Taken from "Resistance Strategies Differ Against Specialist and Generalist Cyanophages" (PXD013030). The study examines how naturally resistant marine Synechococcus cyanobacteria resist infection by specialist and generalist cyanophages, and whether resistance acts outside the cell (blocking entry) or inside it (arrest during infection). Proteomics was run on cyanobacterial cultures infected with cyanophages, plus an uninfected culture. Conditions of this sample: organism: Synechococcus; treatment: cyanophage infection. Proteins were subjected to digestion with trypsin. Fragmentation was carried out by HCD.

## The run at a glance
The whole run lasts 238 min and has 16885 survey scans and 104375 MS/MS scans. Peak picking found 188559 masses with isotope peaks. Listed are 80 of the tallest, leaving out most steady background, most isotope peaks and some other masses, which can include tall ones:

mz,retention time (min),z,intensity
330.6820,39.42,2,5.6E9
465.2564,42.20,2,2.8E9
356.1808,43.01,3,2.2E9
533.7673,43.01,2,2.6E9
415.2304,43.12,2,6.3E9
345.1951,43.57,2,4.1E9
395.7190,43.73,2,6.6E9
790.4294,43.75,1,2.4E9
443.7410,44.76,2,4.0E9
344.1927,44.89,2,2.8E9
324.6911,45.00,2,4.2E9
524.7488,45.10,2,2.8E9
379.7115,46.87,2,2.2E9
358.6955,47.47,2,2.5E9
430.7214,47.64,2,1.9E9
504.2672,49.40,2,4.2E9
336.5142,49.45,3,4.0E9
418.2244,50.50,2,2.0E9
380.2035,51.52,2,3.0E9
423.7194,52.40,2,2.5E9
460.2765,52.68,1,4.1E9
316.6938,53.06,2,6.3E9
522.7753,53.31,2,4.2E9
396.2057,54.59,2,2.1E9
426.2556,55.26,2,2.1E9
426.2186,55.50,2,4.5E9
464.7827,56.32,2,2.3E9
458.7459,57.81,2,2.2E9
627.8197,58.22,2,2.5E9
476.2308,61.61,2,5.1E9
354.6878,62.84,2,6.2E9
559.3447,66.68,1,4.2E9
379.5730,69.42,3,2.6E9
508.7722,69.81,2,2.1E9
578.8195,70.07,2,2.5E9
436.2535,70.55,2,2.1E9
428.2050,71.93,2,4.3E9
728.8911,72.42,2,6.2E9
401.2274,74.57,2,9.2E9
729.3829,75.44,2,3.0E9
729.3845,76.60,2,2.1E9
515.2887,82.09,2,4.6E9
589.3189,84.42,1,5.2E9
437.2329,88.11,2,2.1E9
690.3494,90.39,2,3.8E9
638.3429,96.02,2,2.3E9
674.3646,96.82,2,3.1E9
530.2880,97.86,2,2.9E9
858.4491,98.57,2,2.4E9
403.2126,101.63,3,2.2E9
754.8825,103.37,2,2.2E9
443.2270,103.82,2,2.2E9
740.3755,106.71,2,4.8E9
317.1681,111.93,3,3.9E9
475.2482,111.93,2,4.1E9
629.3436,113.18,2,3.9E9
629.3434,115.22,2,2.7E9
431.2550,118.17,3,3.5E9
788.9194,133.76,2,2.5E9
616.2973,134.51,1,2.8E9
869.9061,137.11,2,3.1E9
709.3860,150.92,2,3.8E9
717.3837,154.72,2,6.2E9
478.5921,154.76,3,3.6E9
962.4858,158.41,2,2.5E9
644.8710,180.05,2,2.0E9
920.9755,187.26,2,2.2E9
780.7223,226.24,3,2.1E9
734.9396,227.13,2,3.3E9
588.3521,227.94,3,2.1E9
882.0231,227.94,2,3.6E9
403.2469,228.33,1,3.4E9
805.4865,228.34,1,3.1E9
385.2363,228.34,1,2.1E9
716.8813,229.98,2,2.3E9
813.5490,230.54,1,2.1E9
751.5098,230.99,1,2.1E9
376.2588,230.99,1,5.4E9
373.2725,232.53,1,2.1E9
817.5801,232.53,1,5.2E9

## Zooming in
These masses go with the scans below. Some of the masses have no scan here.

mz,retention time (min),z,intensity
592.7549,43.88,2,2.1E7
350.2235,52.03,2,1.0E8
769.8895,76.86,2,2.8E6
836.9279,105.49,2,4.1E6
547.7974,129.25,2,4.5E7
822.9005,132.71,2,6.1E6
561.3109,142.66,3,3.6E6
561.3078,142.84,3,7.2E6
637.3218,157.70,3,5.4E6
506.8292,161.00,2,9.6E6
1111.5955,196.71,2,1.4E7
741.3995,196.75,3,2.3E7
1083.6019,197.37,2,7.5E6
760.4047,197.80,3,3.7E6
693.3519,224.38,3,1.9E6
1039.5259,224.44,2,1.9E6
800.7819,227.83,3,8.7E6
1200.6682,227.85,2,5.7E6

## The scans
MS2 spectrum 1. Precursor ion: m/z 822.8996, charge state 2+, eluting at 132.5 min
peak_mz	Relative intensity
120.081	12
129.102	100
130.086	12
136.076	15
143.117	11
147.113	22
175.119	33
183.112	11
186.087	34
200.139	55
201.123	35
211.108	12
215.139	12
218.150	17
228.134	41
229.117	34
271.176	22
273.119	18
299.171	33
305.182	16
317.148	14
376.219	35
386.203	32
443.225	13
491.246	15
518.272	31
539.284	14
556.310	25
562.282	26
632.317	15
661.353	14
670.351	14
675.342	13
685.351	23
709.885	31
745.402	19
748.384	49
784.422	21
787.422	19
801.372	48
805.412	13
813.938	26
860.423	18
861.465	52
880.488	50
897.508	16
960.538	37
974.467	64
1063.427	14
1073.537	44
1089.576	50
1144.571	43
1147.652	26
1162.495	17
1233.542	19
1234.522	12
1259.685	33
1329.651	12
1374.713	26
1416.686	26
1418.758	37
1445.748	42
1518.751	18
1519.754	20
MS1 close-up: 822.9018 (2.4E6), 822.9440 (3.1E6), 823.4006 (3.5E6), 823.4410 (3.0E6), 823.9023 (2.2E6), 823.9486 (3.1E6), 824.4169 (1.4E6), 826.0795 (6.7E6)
Rank 1: GQLLAVM[Oxidation]DPGDIEDR (prob. 90%)
Interpreted peaks: y7 at 801.372, b2 at 186.087, b3 at 299.171, y1 at 175.119, a3 at 271.176, y11 at 1233.542, y2-NH3 at 273.119, y10 at 1162.495, y9 at 1063.427
Further peaks fit a co-eluting peptide: AKADGLEVLSVADASAK (2+), giving y1 at 147.113, b2 at 200.139, y2 at 218.150, y3 at 305.182, y4 at 376.219, b4 at 386.203, b5 at 443.225, y5 at 491.246, b6 at 556.310, y6 at 562.282, y7 at 661.353, b7 at 685.351, y8 at 748.384, b8 at 784.422, y9 at 861.465, b9 at 897.508, y10 at 960.538, y11 at 1089.576, y13 at 1259.685, y14 at 1374.713, y15 at 1445.748

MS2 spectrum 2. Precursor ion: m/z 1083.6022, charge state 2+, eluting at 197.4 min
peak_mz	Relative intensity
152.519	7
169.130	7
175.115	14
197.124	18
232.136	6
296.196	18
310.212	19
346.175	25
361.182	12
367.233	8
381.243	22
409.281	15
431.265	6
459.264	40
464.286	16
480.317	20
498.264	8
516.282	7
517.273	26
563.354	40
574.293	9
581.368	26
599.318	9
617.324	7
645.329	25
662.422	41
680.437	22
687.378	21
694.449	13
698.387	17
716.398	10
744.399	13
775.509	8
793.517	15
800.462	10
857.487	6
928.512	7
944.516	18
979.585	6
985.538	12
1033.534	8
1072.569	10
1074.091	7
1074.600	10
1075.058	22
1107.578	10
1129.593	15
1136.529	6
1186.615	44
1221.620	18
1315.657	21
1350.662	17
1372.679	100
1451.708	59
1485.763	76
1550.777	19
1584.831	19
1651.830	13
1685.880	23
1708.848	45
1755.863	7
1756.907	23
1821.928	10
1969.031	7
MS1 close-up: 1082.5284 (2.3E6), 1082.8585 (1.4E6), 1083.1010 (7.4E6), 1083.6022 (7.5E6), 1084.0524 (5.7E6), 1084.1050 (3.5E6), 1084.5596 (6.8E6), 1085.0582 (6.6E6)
Rank 1: VPVIATVIGEGGSGGALGIGVADR as its M+1 isotope (prob. 99%)
Interpreted peaks: y16 at 1372.679, y17 at 1485.763, y14 at 1186.615, b7-H2O at 662.422, b6-H2O at 563.354, b6 at 581.368, y5 at 517.273, y20 at 1756.907, y19 at 1685.880, b7 at 680.437, y15 at 1315.657, y7 at 687.378, b5 at 480.317, int PVI at 310.212, y18 at 1584.831, b3 at 296.196, y13 at 1129.593, b8 at 793.517, b4 at 409.281, y11 at 985.538, y3 at 361.182, y12 at 1072.569, y8 at 800.462, precursor-H2O²⁺ iso1 at 1074.600, b8-H2O at 775.509, y10 at 928.512, precursor-H2O²⁺ at 1074.091, b10 at 979.585

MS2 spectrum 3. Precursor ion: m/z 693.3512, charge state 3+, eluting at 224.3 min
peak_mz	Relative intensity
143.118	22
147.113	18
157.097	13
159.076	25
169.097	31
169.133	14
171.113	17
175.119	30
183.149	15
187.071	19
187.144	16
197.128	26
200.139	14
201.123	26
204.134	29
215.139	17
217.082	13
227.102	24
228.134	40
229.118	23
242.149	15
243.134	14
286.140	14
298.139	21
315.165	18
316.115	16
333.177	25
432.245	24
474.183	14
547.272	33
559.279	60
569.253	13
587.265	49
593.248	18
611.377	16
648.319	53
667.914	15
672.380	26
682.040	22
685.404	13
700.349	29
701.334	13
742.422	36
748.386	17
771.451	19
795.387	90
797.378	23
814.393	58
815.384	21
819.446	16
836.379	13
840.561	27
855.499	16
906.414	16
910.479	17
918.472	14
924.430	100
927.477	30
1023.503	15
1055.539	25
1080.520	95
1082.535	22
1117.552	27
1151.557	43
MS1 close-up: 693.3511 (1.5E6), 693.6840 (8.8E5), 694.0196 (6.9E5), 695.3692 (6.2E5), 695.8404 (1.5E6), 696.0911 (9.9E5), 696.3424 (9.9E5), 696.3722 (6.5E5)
Rank 1: N[Deamidated]AETGIINLAGVEFTDVEGK (prob. 98%)
Interpreted peaks: y8 at 924.430, y10 at 1080.520, y7 at 795.387, b8 at 814.393, y6 at 648.319, b6 at 587.265, y11 at 1151.557, int IN at 228.134, y5 at 547.272, b9 at 927.477, y2 at 204.134, b7 at 700.349, int VE-CO at 201.123, y3 at 333.177, a2 at 159.076, b11 at 1055.539, y4 at 432.245, int VE at 229.118, int GI-CO at 143.118, b2 at 187.071, y3-H2O at 315.165, y1 at 147.113, int GI at 171.113, b3 at 316.115, y8-H2O at 906.414, int LAG at 242.149, y9 at 1023.503, b5 at 474.183, int GVE at 286.140, int IN-CO at 200.139, int TD at 217.082, b6-H2O at 569.253, int GV at 157.097

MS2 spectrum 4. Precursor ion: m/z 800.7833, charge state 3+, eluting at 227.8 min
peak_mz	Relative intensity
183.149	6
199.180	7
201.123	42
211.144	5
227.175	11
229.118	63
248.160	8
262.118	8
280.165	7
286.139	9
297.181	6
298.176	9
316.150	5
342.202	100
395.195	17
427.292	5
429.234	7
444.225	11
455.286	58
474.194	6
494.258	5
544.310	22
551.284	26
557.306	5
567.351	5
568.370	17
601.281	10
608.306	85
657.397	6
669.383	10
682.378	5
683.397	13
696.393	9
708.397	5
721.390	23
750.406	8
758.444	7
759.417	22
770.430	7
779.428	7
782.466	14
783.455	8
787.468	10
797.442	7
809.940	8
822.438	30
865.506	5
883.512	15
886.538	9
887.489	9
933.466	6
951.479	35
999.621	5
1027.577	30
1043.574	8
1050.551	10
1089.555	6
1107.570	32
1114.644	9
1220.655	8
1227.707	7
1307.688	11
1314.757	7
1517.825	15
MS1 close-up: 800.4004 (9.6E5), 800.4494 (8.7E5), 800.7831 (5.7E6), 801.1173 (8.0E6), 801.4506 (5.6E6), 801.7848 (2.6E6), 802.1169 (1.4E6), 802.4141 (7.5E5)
Rank 1: DILLLDVTPLSLGVETLGGVM[Oxidation]TK (prob. 99%)
Interpreted peaks: b3 at 342.202, y6 at 608.306, b2 at 229.118, b4 at 455.286, a2 at 201.123, y9 at 951.479, y11 at 1107.570, y8 at 822.438, y5 at 551.284, y7 at 721.390, y15²⁺ at 759.417, y6-CH4SO at 544.310, y3 at 395.195, b5 at 568.370, b8 at 883.512, y15 at 1517.825, b7 at 782.466, b6 at 683.397, y13 at 1307.688, int IL at 227.175, y10 at 1050.551, int GVE at 286.139, int VTP at 298.176, y2 at 248.160, y15-H2O²⁺ at 750.406, y12 at 1220.655, y11-CH4SO at 1043.574, y16²⁺ at 809.940, int IL-CO at 199.180, y8-CH4SO at 758.444, int LDVT at 429.234, int VTP-H2O at 280.165, int PL-CO at 183.149, y9-H2O at 933.466, y11-H2O at 1089.555, y7-CH4SO at 657.397, int PLSLGV at 567.351, b8-H2O at 865.506, int PL at 211.144, a4 at 427.292, y4 at 494.258, int DVT at 316.150

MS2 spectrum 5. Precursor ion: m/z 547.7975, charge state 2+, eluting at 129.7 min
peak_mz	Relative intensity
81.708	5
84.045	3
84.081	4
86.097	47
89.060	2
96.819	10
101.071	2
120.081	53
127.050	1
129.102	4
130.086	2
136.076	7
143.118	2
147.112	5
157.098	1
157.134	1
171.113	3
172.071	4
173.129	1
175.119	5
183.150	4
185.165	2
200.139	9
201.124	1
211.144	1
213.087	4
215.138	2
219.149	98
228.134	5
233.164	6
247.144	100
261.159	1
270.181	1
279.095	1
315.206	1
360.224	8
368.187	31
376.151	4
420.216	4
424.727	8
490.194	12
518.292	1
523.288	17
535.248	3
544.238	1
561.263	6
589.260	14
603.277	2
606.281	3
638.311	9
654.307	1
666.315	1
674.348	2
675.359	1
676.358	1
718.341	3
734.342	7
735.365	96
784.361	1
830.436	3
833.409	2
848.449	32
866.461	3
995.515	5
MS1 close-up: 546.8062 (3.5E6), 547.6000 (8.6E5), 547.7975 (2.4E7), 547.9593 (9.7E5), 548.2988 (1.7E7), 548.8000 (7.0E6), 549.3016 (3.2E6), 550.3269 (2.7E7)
Rank 1: VFLPDYNVK (prob. 99%)
Interpreted peaks: b2 at 247.144, a2 at 219.149, b6 at 735.365, F immonium at 120.081, L/I immonium at 86.097, y7 at 848.449, y6²⁺ at 368.187, y4 at 523.288, int PDYNV at 589.260, int PDYN at 490.194, y5 at 638.311, b3 at 360.224, y7²⁺ at 424.727, Y immonium at 136.076, int FL-CO at 233.164, y1 at 147.112, y8 at 995.515, y1-H2O at 129.102, int PDY at 376.151, K-NH3 immonium at 84.081, int LP-CO at 183.150, int PD at 213.087, y7-H2O at 830.436, y6-NH3 at 718.341, y1-NH3 at 130.086, int FL at 261.159, int DY at 279.095, int LP at 211.144

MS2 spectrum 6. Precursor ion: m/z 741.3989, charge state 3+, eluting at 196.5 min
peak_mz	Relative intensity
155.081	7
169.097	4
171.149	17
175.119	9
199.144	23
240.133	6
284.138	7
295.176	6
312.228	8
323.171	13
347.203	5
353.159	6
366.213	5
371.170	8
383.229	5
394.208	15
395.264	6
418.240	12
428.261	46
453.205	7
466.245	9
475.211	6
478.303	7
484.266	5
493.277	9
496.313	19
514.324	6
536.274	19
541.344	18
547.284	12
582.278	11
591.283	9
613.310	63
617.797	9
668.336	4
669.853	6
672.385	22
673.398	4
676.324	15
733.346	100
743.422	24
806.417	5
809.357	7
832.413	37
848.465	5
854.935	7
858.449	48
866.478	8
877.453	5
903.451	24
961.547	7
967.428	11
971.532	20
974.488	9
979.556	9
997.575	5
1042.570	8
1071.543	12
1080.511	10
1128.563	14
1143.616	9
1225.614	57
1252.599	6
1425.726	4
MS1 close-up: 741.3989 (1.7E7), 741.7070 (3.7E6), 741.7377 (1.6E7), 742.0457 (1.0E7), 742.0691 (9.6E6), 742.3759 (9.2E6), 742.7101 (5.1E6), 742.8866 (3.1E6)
Rank 1: VVLTTPWSLPGPAAVGEEATAR (prob. 99%)
Interpreted peaks: y7 at 733.346, y13²⁺ at 613.310, y13 at 1225.614, y8 at 832.413, y9 at 903.451, b2 at 199.144, b5-H2O at 496.313, y11²⁺ at 536.274, a2 at 171.149, y6 at 676.324, int PGPAA at 394.208, y12 at 1128.563, int PGPA at 323.171, y5 at 547.284, y11 at 1071.543, y4 at 418.240, int PGPAAV at 493.277, y10 at 974.488, b9-H2O at 979.556, y1 at 175.119, int PWS at 371.170, b3 at 312.228, b8-H2O at 866.478, int PW at 284.138, y17²⁺ at 854.935, int PG at 155.081, int PWS-H2O at 353.159, b5 at 514.324, y14²⁺ at 669.853, int PAA at 240.133, b4-H2O at 395.264, b9 at 997.575, y3 at 347.203, int PA at 169.097, y15 at 1425.726
Further peaks fit a co-eluting peptide: SVHEPMQTGITAIDAMIPVGR (3+), giving y4 at 428.261, b4 at 453.205, y5 at 541.344, y6 at 672.385, y7 at 743.422, b7 at 809.357, y8 at 858.449, b9 at 967.428, y9 at 971.532, y10 at 1042.570, b10 at 1080.511, y11 at 1143.616, b12 at 1252.599

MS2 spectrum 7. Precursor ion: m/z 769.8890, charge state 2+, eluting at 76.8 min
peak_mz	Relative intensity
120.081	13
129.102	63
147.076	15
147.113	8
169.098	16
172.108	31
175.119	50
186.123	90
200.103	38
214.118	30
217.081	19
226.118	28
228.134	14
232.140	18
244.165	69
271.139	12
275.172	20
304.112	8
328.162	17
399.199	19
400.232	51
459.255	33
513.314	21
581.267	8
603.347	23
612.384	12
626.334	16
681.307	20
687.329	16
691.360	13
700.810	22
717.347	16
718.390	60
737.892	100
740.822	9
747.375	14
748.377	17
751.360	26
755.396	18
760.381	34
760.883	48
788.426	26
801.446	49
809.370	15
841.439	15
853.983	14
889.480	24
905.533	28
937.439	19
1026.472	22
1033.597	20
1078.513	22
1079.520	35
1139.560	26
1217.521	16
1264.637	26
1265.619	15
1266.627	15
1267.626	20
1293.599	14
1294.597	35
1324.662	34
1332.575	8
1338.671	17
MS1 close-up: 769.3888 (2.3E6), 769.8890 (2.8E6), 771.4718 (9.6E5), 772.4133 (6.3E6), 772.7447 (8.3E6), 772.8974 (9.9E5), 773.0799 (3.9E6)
Rank 1: SAEAM[Oxidation]GAHGVVLPQR (prob. 99%)
Interpreted peaks: precursor-CH4SO²⁺ at 737.892, y3 at 400.232, y1 at 175.119, precursor-H2O²⁺ at 760.883, y8 at 905.533, b12 at 1139.560, b11 at 1026.472, y4 at 513.314, y10 at 1033.597, y12²⁺ at 626.334, y5 at 612.384

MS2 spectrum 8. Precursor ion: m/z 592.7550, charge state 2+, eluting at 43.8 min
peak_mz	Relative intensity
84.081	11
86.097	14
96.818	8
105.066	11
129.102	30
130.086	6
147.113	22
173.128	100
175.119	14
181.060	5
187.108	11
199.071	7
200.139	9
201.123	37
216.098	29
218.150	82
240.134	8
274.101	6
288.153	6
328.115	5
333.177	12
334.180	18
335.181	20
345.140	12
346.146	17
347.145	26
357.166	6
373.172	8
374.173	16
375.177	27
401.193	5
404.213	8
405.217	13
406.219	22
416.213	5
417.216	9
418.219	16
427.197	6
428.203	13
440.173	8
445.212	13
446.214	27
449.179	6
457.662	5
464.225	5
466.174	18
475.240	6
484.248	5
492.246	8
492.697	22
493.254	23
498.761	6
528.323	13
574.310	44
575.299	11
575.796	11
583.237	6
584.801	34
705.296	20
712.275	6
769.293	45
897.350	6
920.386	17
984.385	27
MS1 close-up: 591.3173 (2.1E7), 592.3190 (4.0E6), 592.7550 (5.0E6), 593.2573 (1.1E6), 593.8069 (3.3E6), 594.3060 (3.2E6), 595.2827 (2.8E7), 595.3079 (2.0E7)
Rank 1: SISQGEM[Oxidation]M[Oxidation]NR (prob. 99%)
Interpreted peaks: a2 at 173.128, y6 at 769.293, b2 at 201.123, y8 at 984.385, y8²⁺ at 492.697, y6-CH4SO at 705.296, y8-CH4SO at 920.386, L/I immonium at 86.097, y1 at 175.119, y7-H2O²⁺ at 440.173, y7 at 897.350, y4 at 583.237, b3 at 288.153, y7²⁺ at 449.179, y5 at 712.275, b4 at 416.213

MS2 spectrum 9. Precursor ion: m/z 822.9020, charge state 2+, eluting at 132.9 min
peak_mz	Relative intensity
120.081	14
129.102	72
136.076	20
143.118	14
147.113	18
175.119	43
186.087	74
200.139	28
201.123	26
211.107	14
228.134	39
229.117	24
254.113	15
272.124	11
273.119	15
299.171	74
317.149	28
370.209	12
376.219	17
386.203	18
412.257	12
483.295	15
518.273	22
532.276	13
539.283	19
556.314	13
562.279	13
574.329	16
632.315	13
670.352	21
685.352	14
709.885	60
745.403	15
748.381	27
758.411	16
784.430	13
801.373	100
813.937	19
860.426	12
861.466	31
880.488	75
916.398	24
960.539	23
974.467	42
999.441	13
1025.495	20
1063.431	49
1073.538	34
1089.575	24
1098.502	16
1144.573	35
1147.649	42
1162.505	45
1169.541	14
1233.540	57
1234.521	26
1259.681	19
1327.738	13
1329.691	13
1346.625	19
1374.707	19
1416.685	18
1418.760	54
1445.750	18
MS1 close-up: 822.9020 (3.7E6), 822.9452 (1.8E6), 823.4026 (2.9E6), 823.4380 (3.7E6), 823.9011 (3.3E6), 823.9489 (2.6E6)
The same precursor as scan 1 and at about the same time. Shared peaks include that scan's b2, b3, y1, y7, y9, y10 and y11.
Rank 1: GQLLAVM[Oxidation]DPGDIEDR (prob. 99%)
Interpreted peaks: y7 at 801.373, b3 at 299.171, b2 at 186.087, y11 at 1233.540, y9 at 1063.431, y10 at 1162.505, y1 at 175.119, y8 at 916.398, y12 at 1346.625, y10-CH4SO at 1098.502, b5 at 483.295, y2-NH3 at 273.119, y11-CH4SO at 1169.541, y4 at 532.276, y9-CH4SO at 999.441, b4 at 412.257
Further peaks fit a co-eluting peptide: AKADGLEVLSVADASAK (2+), giving y1 at 147.113, b2 at 200.139, y4 at 376.219, b4 at 386.203, y6 at 562.279, b7 at 685.352, y8 at 748.381, y9 at 861.466, y10 at 960.539, y11 at 1089.575, y13 at 1259.681, y14 at 1374.707, y15 at 1445.750

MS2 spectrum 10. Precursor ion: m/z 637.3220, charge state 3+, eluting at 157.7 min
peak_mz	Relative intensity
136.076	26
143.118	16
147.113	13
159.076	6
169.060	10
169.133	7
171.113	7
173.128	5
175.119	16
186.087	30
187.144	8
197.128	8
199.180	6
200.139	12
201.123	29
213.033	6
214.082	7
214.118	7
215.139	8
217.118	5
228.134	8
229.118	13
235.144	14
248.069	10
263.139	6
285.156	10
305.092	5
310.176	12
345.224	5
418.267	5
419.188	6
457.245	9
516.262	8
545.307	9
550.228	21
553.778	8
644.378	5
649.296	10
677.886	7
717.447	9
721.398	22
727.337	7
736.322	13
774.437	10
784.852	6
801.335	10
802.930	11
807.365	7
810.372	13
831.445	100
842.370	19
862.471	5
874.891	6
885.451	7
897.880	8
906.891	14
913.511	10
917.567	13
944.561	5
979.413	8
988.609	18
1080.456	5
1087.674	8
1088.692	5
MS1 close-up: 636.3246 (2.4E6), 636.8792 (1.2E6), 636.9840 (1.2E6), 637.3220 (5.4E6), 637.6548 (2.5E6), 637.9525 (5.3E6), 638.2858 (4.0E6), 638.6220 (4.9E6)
Rank 1: SC[Carbamidomethyl]GYSWRPSIAVAEIGR as its M+1 isotope (prob. 99%)
Interpreted peaks: y15²⁺ at 831.445, Y immonium at 136.076, y13²⁺ at 721.398, y1 at 175.119, y14²⁺ at 802.930, b2 at 248.069, y5 at 545.307, y4-NH3 at 457.245, y12²⁺ at 677.886, y3 at 345.224, y6 at 644.378, b3 at 305.092

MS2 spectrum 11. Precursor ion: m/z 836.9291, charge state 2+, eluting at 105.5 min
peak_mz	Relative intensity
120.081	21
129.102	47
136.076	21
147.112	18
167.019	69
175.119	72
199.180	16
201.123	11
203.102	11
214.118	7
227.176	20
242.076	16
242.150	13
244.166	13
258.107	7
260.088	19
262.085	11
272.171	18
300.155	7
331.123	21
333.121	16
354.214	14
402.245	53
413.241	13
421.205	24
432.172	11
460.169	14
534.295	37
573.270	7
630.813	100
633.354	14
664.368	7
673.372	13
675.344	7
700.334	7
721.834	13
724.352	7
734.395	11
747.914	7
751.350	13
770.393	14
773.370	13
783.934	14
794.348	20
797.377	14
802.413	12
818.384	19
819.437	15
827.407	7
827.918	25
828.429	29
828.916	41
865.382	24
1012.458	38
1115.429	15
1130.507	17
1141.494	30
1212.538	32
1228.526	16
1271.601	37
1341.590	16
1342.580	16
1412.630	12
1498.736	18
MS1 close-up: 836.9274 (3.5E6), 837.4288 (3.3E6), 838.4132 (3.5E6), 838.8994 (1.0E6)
Rank 1: ILADLSEEERDQVR (prob. 99%)
Interpreted peaks: y10²⁺ at 630.813, y1 at 175.119, y3 at 402.245, b11 at 1271.601, precursor-H2O²⁺ at 827.918, b2 at 227.176, b13 at 1498.736, y9-NH3 at 1130.507, a2 at 199.180, b4 at 413.241, y5 at 673.372, y6 at 802.413, int LAD at 300.155, b12²⁺ at 700.334

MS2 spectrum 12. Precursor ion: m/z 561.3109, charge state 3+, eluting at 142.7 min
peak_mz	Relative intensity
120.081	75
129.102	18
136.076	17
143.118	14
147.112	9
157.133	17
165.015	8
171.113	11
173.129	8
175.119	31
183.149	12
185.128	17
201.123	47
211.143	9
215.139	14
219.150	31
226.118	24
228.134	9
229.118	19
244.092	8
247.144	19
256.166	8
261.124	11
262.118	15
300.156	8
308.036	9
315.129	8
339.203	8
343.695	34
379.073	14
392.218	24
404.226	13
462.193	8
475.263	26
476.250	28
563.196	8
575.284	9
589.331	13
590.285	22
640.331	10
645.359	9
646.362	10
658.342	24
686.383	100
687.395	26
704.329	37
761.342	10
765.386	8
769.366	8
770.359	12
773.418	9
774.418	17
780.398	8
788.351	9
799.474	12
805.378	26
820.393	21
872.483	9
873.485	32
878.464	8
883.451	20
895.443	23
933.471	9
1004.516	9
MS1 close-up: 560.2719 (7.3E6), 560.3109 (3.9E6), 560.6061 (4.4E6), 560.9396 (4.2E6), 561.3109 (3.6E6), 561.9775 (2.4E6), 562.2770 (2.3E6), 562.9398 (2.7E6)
Rank 1: ADKETIPQLPLSVDR (prob. 90%)
Interpreted peaks: y6 at 686.383, y6²⁺ at 343.695, y1 at 175.119, y4 at 476.250, b6 at 658.342, b8 at 883.451, y5 at 589.331, y7 at 799.474, b6-H2O at 640.331, int IPQ at 339.203

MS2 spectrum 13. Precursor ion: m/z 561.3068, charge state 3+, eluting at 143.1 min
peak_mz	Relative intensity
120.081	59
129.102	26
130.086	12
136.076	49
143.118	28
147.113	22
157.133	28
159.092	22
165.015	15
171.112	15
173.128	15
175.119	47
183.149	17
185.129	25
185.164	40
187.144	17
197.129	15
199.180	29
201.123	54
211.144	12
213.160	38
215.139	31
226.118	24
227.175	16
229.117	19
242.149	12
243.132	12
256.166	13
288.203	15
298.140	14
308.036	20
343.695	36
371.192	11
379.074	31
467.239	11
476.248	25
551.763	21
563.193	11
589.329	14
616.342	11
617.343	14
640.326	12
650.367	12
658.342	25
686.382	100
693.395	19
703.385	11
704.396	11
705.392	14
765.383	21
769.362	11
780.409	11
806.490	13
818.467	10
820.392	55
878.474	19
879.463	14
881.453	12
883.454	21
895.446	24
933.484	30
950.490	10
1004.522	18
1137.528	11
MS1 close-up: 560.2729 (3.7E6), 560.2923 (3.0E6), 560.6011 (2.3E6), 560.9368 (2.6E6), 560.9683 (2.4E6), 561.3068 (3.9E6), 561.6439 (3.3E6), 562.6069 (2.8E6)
The same precursor as scan 12 and at about the same time. Shared peaks include scan 12's b6, b8, y1, y4, y5, y6 and y6²⁺.
Rank 1: ADKETIPQLPLSVDR (prob. 90%)
Interpreted peaks: y6 at 686.382, y1 at 175.119, y6²⁺ at 343.695, b6 at 658.342, y4 at 476.248, b8 at 883.454, b3-NH3 at 298.140, y5 at 589.329, b6-H2O at 640.326

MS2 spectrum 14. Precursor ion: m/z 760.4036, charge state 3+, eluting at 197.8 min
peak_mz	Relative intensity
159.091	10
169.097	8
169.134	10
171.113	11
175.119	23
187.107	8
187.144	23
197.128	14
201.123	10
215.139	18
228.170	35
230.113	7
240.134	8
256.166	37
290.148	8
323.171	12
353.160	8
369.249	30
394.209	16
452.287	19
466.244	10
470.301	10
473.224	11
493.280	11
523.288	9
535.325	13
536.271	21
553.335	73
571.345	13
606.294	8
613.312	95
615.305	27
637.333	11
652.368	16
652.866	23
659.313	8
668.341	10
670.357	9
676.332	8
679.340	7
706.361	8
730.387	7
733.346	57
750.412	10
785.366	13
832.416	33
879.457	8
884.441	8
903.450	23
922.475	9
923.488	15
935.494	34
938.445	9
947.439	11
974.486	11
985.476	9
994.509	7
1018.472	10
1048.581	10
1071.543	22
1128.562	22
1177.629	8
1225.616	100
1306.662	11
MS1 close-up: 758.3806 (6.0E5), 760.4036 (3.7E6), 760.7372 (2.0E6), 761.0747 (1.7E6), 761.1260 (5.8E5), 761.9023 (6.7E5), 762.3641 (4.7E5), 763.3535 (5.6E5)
Against scan 6, the neutral mass is about 57.01 Da heavier. Shared peaks include scan 6's y8, y9, y10, y11, y11²⁺, y12, y13 and y13²⁺. Moved by the same mass: that scan's b2 to 256.166, b3 to 369.249, b5 to 571.345.
Rank 1: [Carbamidomethyl]-VVLTTPWSLPGPAAVGEEATAR (prob. 70%)
Interpreted peaks: y13 at 1225.616, y13²⁺ at 613.312, b5-H2O at 553.335, y7 at 733.346, b2 at 256.166, a2 at 228.170, y8 at 832.416, b3 at 369.249, int LT-CO at 187.144, y1 at 175.119, y9 at 903.450, y12 at 1128.562, y11 at 1071.543, y11²⁺ at 536.271, b4-H2O at 452.287, int LT at 215.139, int PGPAA at 394.209, int LT-H2O at 197.128, b5 at 571.345, int PGPA at 323.171, y10 at 974.486, int AV at 171.113, int PGPAAV at 493.280, W immonium at 159.091, b4 at 470.301, int SL at 201.123, int PAA at 240.134, y6 at 676.332, int PA at 169.097

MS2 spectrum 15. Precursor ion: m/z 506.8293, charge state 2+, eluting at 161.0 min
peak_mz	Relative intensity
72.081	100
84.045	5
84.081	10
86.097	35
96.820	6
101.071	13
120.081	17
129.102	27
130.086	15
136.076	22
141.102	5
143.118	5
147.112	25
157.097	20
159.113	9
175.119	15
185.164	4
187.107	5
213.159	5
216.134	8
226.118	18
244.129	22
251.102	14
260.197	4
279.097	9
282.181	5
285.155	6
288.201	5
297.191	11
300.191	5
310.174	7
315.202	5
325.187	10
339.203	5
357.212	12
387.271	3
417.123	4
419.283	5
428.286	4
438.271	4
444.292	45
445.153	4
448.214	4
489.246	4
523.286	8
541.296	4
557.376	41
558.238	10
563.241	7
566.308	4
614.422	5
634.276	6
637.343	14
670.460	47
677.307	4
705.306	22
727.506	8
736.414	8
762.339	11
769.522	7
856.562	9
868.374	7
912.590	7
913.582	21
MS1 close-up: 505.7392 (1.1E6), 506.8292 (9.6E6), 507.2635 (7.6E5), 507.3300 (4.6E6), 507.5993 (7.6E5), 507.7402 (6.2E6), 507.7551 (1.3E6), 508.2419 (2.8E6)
Rank 1: no peptide assigned

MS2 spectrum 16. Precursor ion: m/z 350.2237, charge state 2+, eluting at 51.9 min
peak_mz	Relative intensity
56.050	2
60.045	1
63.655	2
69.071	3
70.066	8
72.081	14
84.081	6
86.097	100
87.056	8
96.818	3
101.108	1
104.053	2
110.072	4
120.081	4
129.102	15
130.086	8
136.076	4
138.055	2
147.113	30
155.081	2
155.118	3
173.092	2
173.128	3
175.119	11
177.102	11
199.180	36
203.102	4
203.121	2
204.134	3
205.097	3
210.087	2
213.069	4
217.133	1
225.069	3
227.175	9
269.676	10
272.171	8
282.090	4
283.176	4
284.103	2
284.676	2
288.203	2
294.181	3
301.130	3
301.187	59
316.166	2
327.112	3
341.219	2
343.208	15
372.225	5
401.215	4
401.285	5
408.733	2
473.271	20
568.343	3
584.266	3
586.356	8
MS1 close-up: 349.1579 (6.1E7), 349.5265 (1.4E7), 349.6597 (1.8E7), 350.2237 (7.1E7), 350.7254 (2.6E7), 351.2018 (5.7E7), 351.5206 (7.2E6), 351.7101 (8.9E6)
Rank 1: ILTAPGK (prob. 80%); else LITAPGK (prob. 15%)
The I/L forms fit the peaks equally well.
Interpreted peaks (best match): L/I immonium at 86.097, y3 at 301.187, a2 at 199.180, y1 at 147.113, y5 at 473.271, y1-H2O at 129.102, b2 at 227.175, y1-NH3 at 130.086, P immonium at 70.066, y6 at 586.356, K-NH3 immonium at 84.081, y4 at 372.225, y3-H2O at 283.176, y6-H2O at 568.343, y2 at 204.134, int TA at 173.092, int PG at 155.081, y6-H2O²⁺ at 284.676, precursor-H2O²⁺ at 341.219, K immonium at 101.108

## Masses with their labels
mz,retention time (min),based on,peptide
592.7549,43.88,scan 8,SISQGEM[Oxidation]M[Oxidation]NR
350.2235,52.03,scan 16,ILTAPGK (I or L uncertain)
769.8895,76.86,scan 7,SAEAM[Oxidation]GAHGVVLPQR
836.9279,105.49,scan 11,ILADLSEEERDQVR
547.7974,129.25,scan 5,VFLPDYNVK
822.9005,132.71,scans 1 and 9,GQLLAVM[Oxidation]DPGDIEDR
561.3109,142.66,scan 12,ADKETIPQLPLSVDR
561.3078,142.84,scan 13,ADKETIPQLPLSVDR
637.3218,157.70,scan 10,SC[Carbamidomethyl]GYSWRPSIAVAEIGR as its M+1 isotope
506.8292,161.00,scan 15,unknown
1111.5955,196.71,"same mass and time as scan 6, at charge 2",VVLTTPWSLPGPAAVGEEATAR
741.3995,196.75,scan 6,VVLTTPWSLPGPAAVGEEATAR
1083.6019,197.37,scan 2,VPVIATVIGEGGSGGALGIGVADR as its M+1 isotope
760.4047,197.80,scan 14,[Carbamidomethyl]-VVLTTPWSLPGPAAVGEEATAR (uncertain)
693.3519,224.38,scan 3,N[Deamidated]AETGIINLAGVEFTDVEGK
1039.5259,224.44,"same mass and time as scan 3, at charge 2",N[Deamidated]AETGIINLAGVEFTDVEGK
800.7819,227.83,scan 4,DILLLDVTPLSLGVETLGGVM[Oxidation]TK
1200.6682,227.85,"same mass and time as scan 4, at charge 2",DILLLDVTPLSLGVETLGGVM[Oxidation]TK